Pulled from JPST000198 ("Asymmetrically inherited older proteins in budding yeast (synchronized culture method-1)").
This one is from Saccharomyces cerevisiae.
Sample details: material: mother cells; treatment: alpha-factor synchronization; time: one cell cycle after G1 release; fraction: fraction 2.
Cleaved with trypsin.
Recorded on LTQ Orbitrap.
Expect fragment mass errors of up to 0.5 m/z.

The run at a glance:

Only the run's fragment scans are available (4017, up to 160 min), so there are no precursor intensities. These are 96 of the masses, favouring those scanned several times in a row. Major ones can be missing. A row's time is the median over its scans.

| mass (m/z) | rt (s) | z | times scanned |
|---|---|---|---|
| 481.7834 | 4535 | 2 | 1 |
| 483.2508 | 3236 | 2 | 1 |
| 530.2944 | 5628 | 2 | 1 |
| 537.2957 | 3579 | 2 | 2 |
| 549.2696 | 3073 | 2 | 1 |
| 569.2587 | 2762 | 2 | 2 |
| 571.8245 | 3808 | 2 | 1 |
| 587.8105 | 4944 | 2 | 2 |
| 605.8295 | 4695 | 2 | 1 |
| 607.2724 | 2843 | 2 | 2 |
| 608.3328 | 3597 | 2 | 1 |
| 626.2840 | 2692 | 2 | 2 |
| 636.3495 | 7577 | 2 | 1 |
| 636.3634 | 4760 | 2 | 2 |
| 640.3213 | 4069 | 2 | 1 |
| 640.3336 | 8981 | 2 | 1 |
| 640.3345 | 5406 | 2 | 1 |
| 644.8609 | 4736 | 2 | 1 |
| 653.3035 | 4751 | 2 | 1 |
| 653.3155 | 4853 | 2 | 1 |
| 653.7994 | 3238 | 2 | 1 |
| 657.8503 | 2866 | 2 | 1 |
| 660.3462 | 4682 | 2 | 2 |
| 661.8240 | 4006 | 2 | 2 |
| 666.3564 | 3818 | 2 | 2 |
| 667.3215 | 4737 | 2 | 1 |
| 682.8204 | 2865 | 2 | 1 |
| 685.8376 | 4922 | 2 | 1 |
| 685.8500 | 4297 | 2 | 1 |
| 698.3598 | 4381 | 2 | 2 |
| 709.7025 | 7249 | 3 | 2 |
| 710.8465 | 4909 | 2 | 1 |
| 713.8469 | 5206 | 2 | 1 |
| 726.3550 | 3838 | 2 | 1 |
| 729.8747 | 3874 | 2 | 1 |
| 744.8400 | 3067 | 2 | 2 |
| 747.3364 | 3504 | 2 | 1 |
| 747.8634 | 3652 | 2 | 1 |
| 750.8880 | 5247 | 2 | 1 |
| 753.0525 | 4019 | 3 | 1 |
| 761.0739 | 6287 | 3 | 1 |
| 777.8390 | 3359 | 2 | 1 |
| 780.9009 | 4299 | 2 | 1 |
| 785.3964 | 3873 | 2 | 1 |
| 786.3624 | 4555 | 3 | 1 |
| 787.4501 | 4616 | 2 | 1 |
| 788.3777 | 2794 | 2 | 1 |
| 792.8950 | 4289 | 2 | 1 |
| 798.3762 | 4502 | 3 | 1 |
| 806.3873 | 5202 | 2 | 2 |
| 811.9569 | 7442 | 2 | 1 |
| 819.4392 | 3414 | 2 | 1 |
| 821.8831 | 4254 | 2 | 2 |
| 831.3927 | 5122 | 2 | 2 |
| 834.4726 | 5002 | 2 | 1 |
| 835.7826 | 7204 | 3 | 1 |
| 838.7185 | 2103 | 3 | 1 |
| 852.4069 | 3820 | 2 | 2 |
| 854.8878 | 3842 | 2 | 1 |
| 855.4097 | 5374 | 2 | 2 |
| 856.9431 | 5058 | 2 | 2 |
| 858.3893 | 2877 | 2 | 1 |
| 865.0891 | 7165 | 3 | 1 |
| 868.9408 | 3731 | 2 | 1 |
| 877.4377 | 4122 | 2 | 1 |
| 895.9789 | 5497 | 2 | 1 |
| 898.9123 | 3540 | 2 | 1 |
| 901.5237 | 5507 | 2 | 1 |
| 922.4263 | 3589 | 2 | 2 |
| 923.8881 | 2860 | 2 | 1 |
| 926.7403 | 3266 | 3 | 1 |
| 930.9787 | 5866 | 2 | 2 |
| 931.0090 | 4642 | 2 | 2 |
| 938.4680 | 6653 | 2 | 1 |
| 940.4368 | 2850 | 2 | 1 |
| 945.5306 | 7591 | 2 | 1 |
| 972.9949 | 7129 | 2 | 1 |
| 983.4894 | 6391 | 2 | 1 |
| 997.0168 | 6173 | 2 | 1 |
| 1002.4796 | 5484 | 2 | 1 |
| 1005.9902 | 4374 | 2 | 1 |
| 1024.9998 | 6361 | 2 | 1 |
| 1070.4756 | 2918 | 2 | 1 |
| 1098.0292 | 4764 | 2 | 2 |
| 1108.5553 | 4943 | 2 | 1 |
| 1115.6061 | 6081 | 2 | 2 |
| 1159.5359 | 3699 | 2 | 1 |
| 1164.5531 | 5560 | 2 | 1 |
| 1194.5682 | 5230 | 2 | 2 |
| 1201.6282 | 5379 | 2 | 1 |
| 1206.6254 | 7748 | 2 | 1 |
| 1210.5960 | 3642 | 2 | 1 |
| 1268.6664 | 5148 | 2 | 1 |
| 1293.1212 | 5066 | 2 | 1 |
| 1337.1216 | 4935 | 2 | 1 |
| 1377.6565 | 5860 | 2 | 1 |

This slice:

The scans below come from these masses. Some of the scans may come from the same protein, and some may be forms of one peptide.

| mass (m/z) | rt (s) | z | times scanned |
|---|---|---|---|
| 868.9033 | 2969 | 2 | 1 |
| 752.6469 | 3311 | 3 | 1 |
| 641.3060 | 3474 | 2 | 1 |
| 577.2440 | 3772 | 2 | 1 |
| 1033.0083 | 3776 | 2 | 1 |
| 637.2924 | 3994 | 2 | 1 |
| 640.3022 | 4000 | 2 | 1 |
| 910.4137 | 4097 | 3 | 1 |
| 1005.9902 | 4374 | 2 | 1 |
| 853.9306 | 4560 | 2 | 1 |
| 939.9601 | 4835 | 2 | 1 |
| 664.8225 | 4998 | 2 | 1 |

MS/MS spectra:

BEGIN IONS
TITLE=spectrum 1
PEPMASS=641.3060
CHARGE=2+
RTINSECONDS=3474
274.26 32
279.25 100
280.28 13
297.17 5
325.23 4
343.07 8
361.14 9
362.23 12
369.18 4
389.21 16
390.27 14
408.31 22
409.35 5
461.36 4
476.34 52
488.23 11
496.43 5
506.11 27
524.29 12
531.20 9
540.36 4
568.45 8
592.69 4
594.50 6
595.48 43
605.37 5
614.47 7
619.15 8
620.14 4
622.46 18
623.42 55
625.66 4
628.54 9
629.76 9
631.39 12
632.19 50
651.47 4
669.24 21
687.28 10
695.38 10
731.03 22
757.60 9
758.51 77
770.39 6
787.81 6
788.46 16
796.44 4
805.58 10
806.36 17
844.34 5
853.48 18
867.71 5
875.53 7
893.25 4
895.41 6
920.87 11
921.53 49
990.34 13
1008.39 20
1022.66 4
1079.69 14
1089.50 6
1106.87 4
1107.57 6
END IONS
Fragment matches:
280.28 y2 +VR[+6.0201]
595.48 y5 +LSD
758.51 y6 +Y
921.53 y7 +Y
461.36 y7²⁺
1022.66 y8 +T
1079.69 y9 +G
540.36 y9²⁺
361.14 b4
524.29 b5 +Y
687.28 b6 +Y
669.24 b6-H2O
632.19 precursor-H2O²⁺
Suggested sequence: SDGTYYLSDVR[+6.0201] (confident)

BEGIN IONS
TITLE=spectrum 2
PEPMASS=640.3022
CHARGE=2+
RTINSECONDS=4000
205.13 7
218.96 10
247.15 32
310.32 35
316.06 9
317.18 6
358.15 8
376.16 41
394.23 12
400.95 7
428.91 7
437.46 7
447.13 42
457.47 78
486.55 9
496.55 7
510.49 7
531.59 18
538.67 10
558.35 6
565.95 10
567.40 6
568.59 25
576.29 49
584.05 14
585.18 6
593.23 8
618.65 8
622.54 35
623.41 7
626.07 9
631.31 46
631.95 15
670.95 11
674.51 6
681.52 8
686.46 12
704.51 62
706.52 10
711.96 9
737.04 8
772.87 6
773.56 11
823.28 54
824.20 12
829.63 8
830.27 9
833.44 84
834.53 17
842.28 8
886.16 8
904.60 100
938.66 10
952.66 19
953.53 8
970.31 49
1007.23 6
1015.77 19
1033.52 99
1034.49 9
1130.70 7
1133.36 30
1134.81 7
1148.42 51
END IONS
Fragment matches:
316.06 y2 +YK[+6.0201]
704.51 y5 +QLF
833.44 y6 +E
904.60 y7 +A
1033.52 y8 +E
1148.42 y9 +D
247.15 b2 +MD
376.16 b3 +E
447.13 b4 +A
1130.70 y9-H2O
565.95 y9-H2O²⁺
358.15 b3-H2O
218.96 a2
576.29 y4 or b5
686.46 y5-H2O or b6-H2O
631.31 precursor-H2O²⁺
834.53 y6 iso1
1034.49 y8 iso1
Suggested sequence: MDEAEQLFYK[+6.0201] (confident)

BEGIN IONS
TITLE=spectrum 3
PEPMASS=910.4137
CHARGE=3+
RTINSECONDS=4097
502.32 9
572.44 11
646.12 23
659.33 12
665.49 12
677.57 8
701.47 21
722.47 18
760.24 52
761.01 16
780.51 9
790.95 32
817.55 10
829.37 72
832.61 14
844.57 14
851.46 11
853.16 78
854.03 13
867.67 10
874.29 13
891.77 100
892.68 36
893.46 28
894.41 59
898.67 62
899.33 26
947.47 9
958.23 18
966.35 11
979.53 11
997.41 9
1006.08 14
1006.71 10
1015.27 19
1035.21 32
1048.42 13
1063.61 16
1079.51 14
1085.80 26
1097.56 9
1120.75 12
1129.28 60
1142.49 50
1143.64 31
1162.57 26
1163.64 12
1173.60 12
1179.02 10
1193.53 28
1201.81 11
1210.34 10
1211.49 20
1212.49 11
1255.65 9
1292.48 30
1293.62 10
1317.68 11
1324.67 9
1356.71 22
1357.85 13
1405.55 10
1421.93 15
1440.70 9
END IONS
Fragment matches:
572.44 y4
701.47 y5 +E
947.47 y7 +MD
1048.42 y8 +T
1162.57 y9 +N
646.12 y10²⁺ +K
1405.55 y11 +D
760.24 y12²⁺ +L
817.55 y13²⁺ +D
874.29 y14²⁺ +L
1035.21 y17²⁺ +HQG
1085.80 y18²⁺ +T
790.95 y20³⁺ +LS
829.37 y21³⁺ +D
867.67 y22³⁺ +D
1211.49 b11
1324.67 b12 +L
891.77 b16²⁺
1015.27 b18²⁺ +MD
832.61 b15-H2O²⁺
1201.81 b21-H2O²⁺
966.35 b9-NH3 or y16²⁺
1079.51 b19²⁺ or b10-NH3
1129.28 y19²⁺ or b20²⁺
1163.64 y9 iso1
1212.49 b11 iso1
Suggested sequence: EDDLSTHQGLDLDKNTMDEVYYK (confident)

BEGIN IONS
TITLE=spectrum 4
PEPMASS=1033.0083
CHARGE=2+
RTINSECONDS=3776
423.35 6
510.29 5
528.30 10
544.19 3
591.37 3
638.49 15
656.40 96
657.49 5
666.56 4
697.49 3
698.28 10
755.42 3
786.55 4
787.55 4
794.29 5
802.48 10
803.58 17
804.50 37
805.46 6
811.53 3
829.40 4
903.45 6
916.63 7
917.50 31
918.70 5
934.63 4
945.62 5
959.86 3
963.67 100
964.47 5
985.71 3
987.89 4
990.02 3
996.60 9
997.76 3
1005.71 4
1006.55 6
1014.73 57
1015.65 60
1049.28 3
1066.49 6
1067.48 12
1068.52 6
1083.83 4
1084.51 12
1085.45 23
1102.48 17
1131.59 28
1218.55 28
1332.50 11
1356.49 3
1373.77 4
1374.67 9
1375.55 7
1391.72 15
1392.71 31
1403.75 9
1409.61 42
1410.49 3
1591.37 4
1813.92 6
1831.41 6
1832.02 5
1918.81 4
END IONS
Fragment matches:
656.40 y6
963.67 y9 +PPL
1131.59 y11 +PA
1218.55 y12 +S
1332.50 y13 +N
1403.75 y14 +A
1102.48 b11
1409.61 b14 +PPL
1918.81 b19
945.62 y9-H2O
544.19 b5-NH3
829.40 b8-H2O
1084.51 b11-H2O
1085.45 b11-NH3
1391.72 b14-H2O
1392.71 b14-NH3
1813.92 b18-H2O
657.49 y6 iso1
1410.49 b14 iso1
Suggested sequence: QTEDSTANSPAPPLPPLDSK (confident)

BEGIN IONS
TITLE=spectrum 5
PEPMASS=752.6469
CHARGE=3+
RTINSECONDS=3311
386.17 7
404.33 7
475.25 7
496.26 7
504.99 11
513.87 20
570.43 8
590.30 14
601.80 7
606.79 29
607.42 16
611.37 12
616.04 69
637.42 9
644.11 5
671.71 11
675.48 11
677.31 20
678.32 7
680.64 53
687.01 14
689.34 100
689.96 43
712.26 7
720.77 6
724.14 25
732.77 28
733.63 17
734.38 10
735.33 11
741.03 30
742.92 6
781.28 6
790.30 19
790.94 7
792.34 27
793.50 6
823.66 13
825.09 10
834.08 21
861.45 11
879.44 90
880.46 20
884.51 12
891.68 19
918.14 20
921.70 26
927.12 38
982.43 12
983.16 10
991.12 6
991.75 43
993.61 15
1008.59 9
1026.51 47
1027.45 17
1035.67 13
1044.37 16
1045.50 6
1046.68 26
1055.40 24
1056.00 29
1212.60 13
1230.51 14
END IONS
Fragment matches:
404.33 y3 +EQK
475.25 y4 +A
590.30 y5 +D
677.31 y6 +S
792.34 y7 +D
879.44 y8 +S
1026.51 y9 +F
1212.60 y10 +W
687.01 y11²⁺ +C[+57.0215]
823.66 y14²⁺ +TGD
993.61 y17²⁺ +PQD
496.26 b4
611.37 b5 +D
712.26 b6 +T
884.51 b8 +GD
1044.37 b9 +C[+57.0215]
1230.51 b10 +W
616.04 b10²⁺
689.34 b11²⁺ +F
732.77 b12²⁺ +S
790.30 b13²⁺ +D
834.08 b14²⁺ +S
891.68 b15²⁺ +D
927.12 b16²⁺ +A
991.75 b17²⁺ +E
1055.40 b18²⁺ +Q
386.17 y3-H2O
861.45 y8-H2O
781.28 b13-H2O²⁺
825.09 b14-H2O²⁺
918.14 b16-H2O²⁺
982.43 b17-H2O²⁺
1046.68 b18-H2O²⁺
513.87 y9²⁺ or b9-H2O²⁺
606.79 y10²⁺ or b10-H2O²⁺
678.32 y6 iso1
793.50 y7 iso1
880.46 y8 iso1
1027.45 y9 iso1
1045.50 b9 iso1
Suggested sequence: RNPQDTGDC[+57.0215]WFSDSDAEQK (confident)

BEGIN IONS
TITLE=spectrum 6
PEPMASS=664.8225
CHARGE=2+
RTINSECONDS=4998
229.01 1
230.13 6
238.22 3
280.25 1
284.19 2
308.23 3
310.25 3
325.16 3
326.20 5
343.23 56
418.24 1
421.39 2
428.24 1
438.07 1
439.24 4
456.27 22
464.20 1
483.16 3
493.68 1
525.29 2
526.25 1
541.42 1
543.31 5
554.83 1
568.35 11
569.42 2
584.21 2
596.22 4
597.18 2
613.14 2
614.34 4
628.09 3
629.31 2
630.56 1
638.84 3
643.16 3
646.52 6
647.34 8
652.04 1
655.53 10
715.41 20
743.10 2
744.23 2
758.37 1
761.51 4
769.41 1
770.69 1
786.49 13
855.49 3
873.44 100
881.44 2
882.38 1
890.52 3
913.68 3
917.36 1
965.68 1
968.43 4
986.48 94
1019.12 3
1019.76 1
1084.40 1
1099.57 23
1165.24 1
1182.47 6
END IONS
Fragment matches:
310.25 y2 +YK
568.35 y4 +EE
715.41 y5 +F
786.49 y6 +A
873.44 y7 +S
986.48 y8 +I
1099.57 y9 +I
230.13 b2 +ND
343.23 b3 +I
456.27 b4 +I
543.31 b5 +S
614.34 b6 +A
761.51 b7 +F
890.52 b8 +E
1182.47 b10 +EY
421.39 y3-H2O
855.49 y7-H2O
968.43 y8-H2O
325.16 b3-H2O
326.20 b3-NH3
525.29 b5-H2O
596.22 b6-H2O
655.53 precursor-H2O²⁺
569.42 y4 iso1
597.18 b6-H2O iso1
Suggested sequence: NDIISAFEEYK (confident)

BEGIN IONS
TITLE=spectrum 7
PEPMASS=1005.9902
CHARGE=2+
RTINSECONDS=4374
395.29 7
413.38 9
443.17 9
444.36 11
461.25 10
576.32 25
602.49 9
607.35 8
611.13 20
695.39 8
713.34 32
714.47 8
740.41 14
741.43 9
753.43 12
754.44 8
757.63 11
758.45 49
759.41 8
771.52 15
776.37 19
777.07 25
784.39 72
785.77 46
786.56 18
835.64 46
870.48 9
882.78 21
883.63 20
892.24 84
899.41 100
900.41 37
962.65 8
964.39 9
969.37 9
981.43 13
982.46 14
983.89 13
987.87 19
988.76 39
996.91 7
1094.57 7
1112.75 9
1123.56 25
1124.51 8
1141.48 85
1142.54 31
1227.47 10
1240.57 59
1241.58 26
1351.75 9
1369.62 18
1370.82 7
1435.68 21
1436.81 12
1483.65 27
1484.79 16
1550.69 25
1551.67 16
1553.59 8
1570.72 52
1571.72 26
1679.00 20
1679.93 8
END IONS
Fragment matches:
461.25 y3 +QWK
576.32 y4 +D
713.34 y5 +H
784.39 y6 +A
899.41 y7 +D
1141.48 y9 +EI
1240.57 y10 +V
1369.62 y11 +E
1483.65 y12 +N
1570.72 y13 +S
785.77 y13²⁺
835.64 y14²⁺ +V
892.24 y15²⁺ +I
771.52 b7
870.48 b8 +V
1227.47 b11 +EID
1435.68 b13 +AH
1550.69 b14 +D
443.17 y3-H2O
695.39 y5-H2O
1123.56 y9-H2O
1553.59 y13-NH3
753.43 b7-H2O
981.43 b9-H2O
982.46 b9-NH3
1094.57 b10-H2O
413.38 a4
996.91 precursor-H2O²⁺
714.47 y5 iso1
900.41 y7 iso1
1142.54 y9 iso1
1241.58 y10 iso1
1436.81 b13 iso1
1484.79 y12 iso1
1551.67 b14 iso1
1571.72 y13 iso1
Suggested sequence: IDIVSNEVEIDAHDQWK (confident)

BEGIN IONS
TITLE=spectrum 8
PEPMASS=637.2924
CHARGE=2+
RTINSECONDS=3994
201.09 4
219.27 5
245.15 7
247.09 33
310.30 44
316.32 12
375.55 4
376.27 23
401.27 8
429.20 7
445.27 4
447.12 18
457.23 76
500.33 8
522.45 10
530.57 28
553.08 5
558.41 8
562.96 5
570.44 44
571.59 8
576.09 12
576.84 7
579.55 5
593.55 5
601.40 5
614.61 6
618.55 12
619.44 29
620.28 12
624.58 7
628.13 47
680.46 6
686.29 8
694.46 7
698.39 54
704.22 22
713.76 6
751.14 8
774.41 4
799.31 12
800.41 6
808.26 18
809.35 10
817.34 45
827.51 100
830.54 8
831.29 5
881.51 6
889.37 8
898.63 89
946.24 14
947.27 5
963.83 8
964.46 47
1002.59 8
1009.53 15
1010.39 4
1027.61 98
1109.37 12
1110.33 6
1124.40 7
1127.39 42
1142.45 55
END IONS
Compared with scan 2, this peptide measures about 6.02 Da lighter. Shared peaks include that scan's b2, b3 and b4. Shifted by that mass: that scan's y2 to 310.30, y5 to 698.39, y6 to 827.51, y7 to 898.63, y8 to 1027.61.
Fragment matches:
310.30 y2 +YK
457.23 y3 +F
570.44 y4 +L
698.39 y5 +Q
827.51 y6 +E
898.63 y7 +A
1027.61 y8 +E
1142.45 y9 +D
247.09 b2 +MD
376.27 b3 +E
447.12 b4 +A
576.09 b5 +E
704.22 b6 +Q
817.34 b7 +L
964.46 b8 +F
1127.39 b9 +Y
680.46 y5-H2O
881.51 y7-NH3
1009.53 y8-H2O
1124.40 y9-H2O
429.20 b4-H2O
686.29 b6-H2O
799.31 b7-H2O
1109.37 b9-H2O
219.27 a2
628.13 precursor-H2O²⁺
571.59 y4 iso1
1010.39 y8-H2O iso1
Suggested sequence: MDEAEQLFYK (confident)

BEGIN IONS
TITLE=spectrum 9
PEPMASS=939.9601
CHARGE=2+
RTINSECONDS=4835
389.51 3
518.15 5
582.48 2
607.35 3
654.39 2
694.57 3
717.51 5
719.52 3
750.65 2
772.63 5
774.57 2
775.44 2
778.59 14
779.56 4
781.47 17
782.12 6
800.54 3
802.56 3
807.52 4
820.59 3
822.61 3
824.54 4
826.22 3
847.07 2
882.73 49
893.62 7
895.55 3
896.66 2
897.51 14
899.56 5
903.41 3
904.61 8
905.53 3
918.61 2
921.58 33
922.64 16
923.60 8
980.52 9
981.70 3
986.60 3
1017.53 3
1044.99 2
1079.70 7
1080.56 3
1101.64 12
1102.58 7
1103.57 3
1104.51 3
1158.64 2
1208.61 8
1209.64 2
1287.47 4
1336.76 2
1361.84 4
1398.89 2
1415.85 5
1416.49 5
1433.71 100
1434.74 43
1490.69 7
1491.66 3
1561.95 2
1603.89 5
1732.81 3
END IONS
Fragment matches:
778.59 y6
893.62 y7 +D
980.52 y8 +S
1079.70 y9 +V
1336.76 y11 +QE
1433.71 y12 +P
717.51 y12²⁺
1561.95 y13 +K
781.47 y13²⁺
847.07 y14²⁺ +M
882.73 y15²⁺ +A
800.54 b7
899.56 b8 +V
986.60 b9 +S
1101.64 b10 +D
1361.84 b12 +FL
1490.69 b13 +E
1603.89 b14 +L
1732.81 b15 +E
1415.85 y12-H2O
654.39 b6-NH3
779.56 y6 iso1
981.70 y8 iso1
1080.56 y9 iso1
1102.58 b10 iso1
1434.74 y12 iso1
1491.66 b13 iso1
Suggested sequence: DAMKPQEVSDFLELEK (confident)

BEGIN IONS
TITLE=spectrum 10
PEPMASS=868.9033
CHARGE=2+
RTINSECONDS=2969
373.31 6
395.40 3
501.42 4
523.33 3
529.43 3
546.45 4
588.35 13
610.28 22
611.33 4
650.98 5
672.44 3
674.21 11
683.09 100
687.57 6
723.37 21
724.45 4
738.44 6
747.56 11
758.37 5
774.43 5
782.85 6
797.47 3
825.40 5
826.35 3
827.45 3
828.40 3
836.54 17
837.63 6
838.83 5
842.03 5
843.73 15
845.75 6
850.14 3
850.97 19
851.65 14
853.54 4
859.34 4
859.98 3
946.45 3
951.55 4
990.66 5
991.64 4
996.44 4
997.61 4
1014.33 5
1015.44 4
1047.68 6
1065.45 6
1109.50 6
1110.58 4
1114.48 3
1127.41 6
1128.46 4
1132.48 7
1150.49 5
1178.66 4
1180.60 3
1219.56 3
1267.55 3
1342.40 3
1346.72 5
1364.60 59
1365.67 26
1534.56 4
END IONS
Fragment matches:
523.33 y4
610.28 y5 +S
723.37 y6 +L
836.54 y7 +I
951.55 y8 +D
1065.45 y9 +N
1180.60 y10 +D
1267.55 y11 +S
1364.60 y12 +P
683.09 y12²⁺
747.56 y13²⁺ +E
782.85 y14²⁺ +A
373.31 b4
672.44 b7 +PSD
1014.33 b10 +NDI
1127.41 b11 +L
1346.72 y12-H2O
996.44 b10-H2O
1109.50 b11-H2O
674.21 y12-H2O²⁺ or y12-NH3²⁺
859.98 precursor-H2O²⁺
611.33 y5 iso1
724.45 y6 iso1
837.63 y7 iso1
997.61 b10-H2O iso1
1015.44 b10 iso1
1128.46 b11 iso1
1365.67 y12 iso1
Suggested sequence: ATAEPSDNDILSQM[+15.9949]TK (confident)

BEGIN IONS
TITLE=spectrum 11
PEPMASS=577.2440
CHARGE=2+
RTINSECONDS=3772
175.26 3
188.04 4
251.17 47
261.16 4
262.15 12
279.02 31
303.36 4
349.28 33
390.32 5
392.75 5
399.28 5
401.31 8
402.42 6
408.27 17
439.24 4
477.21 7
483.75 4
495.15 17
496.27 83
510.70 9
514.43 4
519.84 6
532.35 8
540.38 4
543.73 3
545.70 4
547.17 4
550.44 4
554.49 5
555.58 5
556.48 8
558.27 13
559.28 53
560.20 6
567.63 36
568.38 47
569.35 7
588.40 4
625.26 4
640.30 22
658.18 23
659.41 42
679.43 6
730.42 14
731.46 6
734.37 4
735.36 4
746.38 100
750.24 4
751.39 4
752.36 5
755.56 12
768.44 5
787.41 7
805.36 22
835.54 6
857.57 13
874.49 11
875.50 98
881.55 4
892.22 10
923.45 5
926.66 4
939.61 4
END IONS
Fragment matches:
175.26 y1 +R
262.15 y2 +S
349.28 y3 +S
496.27 y4 +F
659.41 y5 +Y
746.38 y6 +S
875.50 y7 +E
279.02 b2 +DY
408.27 b3 +E
495.15 b4 +S
658.18 b5 +Y
805.36 b6 +F
892.22 b7 +S
510.70 y8-H2O²⁺
261.16 b2-H2O
477.21 b4-H2O
640.30 b5-H2O
787.41 b6-H2O
874.49 b7-H2O
251.17 a2
568.38 precursor-H2O²⁺
Suggested sequence: DYESYFSSR (confident)

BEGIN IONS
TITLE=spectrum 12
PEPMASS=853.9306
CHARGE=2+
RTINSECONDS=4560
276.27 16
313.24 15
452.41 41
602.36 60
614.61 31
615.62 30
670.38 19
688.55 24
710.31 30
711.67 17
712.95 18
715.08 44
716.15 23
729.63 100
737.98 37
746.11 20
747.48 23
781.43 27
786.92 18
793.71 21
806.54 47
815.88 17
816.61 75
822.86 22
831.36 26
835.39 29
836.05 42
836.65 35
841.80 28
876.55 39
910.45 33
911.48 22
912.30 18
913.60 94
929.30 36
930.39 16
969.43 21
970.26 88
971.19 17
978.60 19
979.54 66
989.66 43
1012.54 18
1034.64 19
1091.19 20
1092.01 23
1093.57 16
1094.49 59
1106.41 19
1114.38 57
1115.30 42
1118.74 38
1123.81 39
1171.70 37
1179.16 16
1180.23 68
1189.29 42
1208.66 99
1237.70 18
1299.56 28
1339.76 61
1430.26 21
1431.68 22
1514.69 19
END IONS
Fragment matches:
614.61 y5
729.63 y6 +D
876.55 y7 +F
989.66 y8 +I
1118.74 y9 +E
688.55 y11²⁺ +EK
746.11 y12²⁺ +D
831.36 b7
978.60 b8 +F
1093.57 b9 +D
1514.69 b13-H2O
Suggested sequence: TDDEKEIFDQIVVR (confident)

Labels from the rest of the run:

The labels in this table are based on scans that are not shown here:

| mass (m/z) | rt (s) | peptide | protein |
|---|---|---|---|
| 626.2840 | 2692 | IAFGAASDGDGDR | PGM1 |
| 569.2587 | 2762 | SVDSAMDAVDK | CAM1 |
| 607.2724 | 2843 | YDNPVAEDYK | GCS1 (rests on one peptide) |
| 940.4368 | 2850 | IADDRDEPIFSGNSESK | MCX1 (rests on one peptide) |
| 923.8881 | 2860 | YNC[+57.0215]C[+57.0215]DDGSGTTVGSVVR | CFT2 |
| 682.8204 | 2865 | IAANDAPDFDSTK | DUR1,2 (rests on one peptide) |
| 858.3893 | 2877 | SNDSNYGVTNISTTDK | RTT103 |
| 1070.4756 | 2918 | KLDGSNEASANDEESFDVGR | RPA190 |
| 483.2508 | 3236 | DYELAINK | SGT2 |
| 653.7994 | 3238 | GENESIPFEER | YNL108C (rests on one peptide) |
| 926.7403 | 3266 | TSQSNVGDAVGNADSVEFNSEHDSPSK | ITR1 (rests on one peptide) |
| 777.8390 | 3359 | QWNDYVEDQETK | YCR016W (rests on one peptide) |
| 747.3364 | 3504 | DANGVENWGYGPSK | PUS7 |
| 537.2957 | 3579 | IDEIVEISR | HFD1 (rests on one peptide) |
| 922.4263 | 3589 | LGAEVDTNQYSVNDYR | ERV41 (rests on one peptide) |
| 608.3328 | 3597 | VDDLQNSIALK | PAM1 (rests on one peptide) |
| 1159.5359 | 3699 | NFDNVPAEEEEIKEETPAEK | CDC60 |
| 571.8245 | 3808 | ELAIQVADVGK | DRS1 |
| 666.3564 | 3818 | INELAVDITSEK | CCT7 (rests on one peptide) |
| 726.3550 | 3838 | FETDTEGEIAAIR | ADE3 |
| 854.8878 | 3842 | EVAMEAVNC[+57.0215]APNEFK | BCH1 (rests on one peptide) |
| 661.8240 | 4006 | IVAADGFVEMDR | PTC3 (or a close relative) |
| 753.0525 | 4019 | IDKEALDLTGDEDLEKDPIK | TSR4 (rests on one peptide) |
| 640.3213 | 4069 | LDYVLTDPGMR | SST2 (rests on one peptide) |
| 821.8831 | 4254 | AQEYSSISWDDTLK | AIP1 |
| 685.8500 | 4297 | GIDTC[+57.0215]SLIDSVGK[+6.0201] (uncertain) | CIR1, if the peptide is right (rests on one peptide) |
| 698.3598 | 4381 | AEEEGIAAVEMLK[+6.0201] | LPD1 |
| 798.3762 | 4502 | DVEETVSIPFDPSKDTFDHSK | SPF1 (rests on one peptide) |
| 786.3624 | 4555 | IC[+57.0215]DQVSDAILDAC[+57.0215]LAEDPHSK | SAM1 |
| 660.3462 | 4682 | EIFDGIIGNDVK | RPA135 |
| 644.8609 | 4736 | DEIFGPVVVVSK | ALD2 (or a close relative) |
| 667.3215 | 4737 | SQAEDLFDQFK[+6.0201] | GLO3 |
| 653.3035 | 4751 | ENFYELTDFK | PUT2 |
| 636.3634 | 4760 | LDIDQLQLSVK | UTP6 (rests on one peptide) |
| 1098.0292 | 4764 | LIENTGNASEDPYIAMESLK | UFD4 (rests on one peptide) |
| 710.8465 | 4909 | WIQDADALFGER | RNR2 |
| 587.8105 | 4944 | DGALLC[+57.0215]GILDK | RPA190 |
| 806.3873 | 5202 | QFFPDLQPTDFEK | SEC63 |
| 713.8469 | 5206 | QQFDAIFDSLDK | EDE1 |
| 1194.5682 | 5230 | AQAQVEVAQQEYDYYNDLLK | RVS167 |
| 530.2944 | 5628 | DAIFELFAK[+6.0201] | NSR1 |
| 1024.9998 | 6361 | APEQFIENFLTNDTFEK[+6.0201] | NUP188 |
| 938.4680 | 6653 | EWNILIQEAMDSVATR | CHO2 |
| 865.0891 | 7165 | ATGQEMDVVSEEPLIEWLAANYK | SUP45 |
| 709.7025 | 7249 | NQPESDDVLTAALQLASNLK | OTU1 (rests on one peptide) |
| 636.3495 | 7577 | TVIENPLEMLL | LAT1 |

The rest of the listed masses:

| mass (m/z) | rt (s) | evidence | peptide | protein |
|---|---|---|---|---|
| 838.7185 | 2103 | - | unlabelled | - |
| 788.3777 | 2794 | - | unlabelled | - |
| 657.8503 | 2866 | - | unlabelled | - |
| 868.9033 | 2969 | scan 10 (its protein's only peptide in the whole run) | ATAEPSDNDILSQM[+15.9949]TK | APN1 (rests on one peptide) |
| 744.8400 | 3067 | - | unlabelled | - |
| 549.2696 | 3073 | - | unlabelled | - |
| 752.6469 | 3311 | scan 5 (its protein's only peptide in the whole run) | RNPQDTGDC[+57.0215]WFSDSDAEQK | EFM4 (rests on one peptide) |
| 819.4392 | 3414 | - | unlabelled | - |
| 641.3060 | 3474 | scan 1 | SDGTYYLSDVR[+6.0201] | HXT2 |
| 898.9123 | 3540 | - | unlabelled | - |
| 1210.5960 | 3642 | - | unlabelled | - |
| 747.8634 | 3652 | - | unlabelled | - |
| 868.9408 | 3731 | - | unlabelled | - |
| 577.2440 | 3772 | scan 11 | DYESYFSSR | COG8 |
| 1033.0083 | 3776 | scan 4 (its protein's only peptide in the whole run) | QTEDSTANSPAPPLPPLDSK | BRO1 (rests on one peptide) |
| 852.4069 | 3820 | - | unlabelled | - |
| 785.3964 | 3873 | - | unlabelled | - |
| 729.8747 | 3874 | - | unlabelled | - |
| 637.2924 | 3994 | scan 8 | MDEAEQLFYK | ATP3 |
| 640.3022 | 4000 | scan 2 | MDEAEQLFYK[+6.0201] | ATP3 |
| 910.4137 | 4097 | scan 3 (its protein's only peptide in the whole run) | EDDLSTHQGLDLDKNTMDEVYYK | GDI1 (rests on one peptide) |
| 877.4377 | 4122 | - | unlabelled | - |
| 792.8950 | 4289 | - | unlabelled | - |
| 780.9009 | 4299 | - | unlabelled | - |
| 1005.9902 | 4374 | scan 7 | IDIVSNEVEIDAHDQWK | PYP1 |
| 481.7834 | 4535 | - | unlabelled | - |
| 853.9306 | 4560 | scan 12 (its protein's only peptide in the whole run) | TDDEKEIFDQIVVR | SPP1 (rests on one peptide) |
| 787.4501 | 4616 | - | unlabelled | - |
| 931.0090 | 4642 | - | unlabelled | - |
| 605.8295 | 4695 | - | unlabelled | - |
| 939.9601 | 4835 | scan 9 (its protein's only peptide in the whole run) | DAMKPQEVSDFLELEK | ARF3 (rests on one peptide) |
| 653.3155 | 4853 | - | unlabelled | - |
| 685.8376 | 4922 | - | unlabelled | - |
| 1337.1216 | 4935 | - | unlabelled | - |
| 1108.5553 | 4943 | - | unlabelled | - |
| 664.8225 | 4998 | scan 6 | NDIISAFEEYK | SEC3 |
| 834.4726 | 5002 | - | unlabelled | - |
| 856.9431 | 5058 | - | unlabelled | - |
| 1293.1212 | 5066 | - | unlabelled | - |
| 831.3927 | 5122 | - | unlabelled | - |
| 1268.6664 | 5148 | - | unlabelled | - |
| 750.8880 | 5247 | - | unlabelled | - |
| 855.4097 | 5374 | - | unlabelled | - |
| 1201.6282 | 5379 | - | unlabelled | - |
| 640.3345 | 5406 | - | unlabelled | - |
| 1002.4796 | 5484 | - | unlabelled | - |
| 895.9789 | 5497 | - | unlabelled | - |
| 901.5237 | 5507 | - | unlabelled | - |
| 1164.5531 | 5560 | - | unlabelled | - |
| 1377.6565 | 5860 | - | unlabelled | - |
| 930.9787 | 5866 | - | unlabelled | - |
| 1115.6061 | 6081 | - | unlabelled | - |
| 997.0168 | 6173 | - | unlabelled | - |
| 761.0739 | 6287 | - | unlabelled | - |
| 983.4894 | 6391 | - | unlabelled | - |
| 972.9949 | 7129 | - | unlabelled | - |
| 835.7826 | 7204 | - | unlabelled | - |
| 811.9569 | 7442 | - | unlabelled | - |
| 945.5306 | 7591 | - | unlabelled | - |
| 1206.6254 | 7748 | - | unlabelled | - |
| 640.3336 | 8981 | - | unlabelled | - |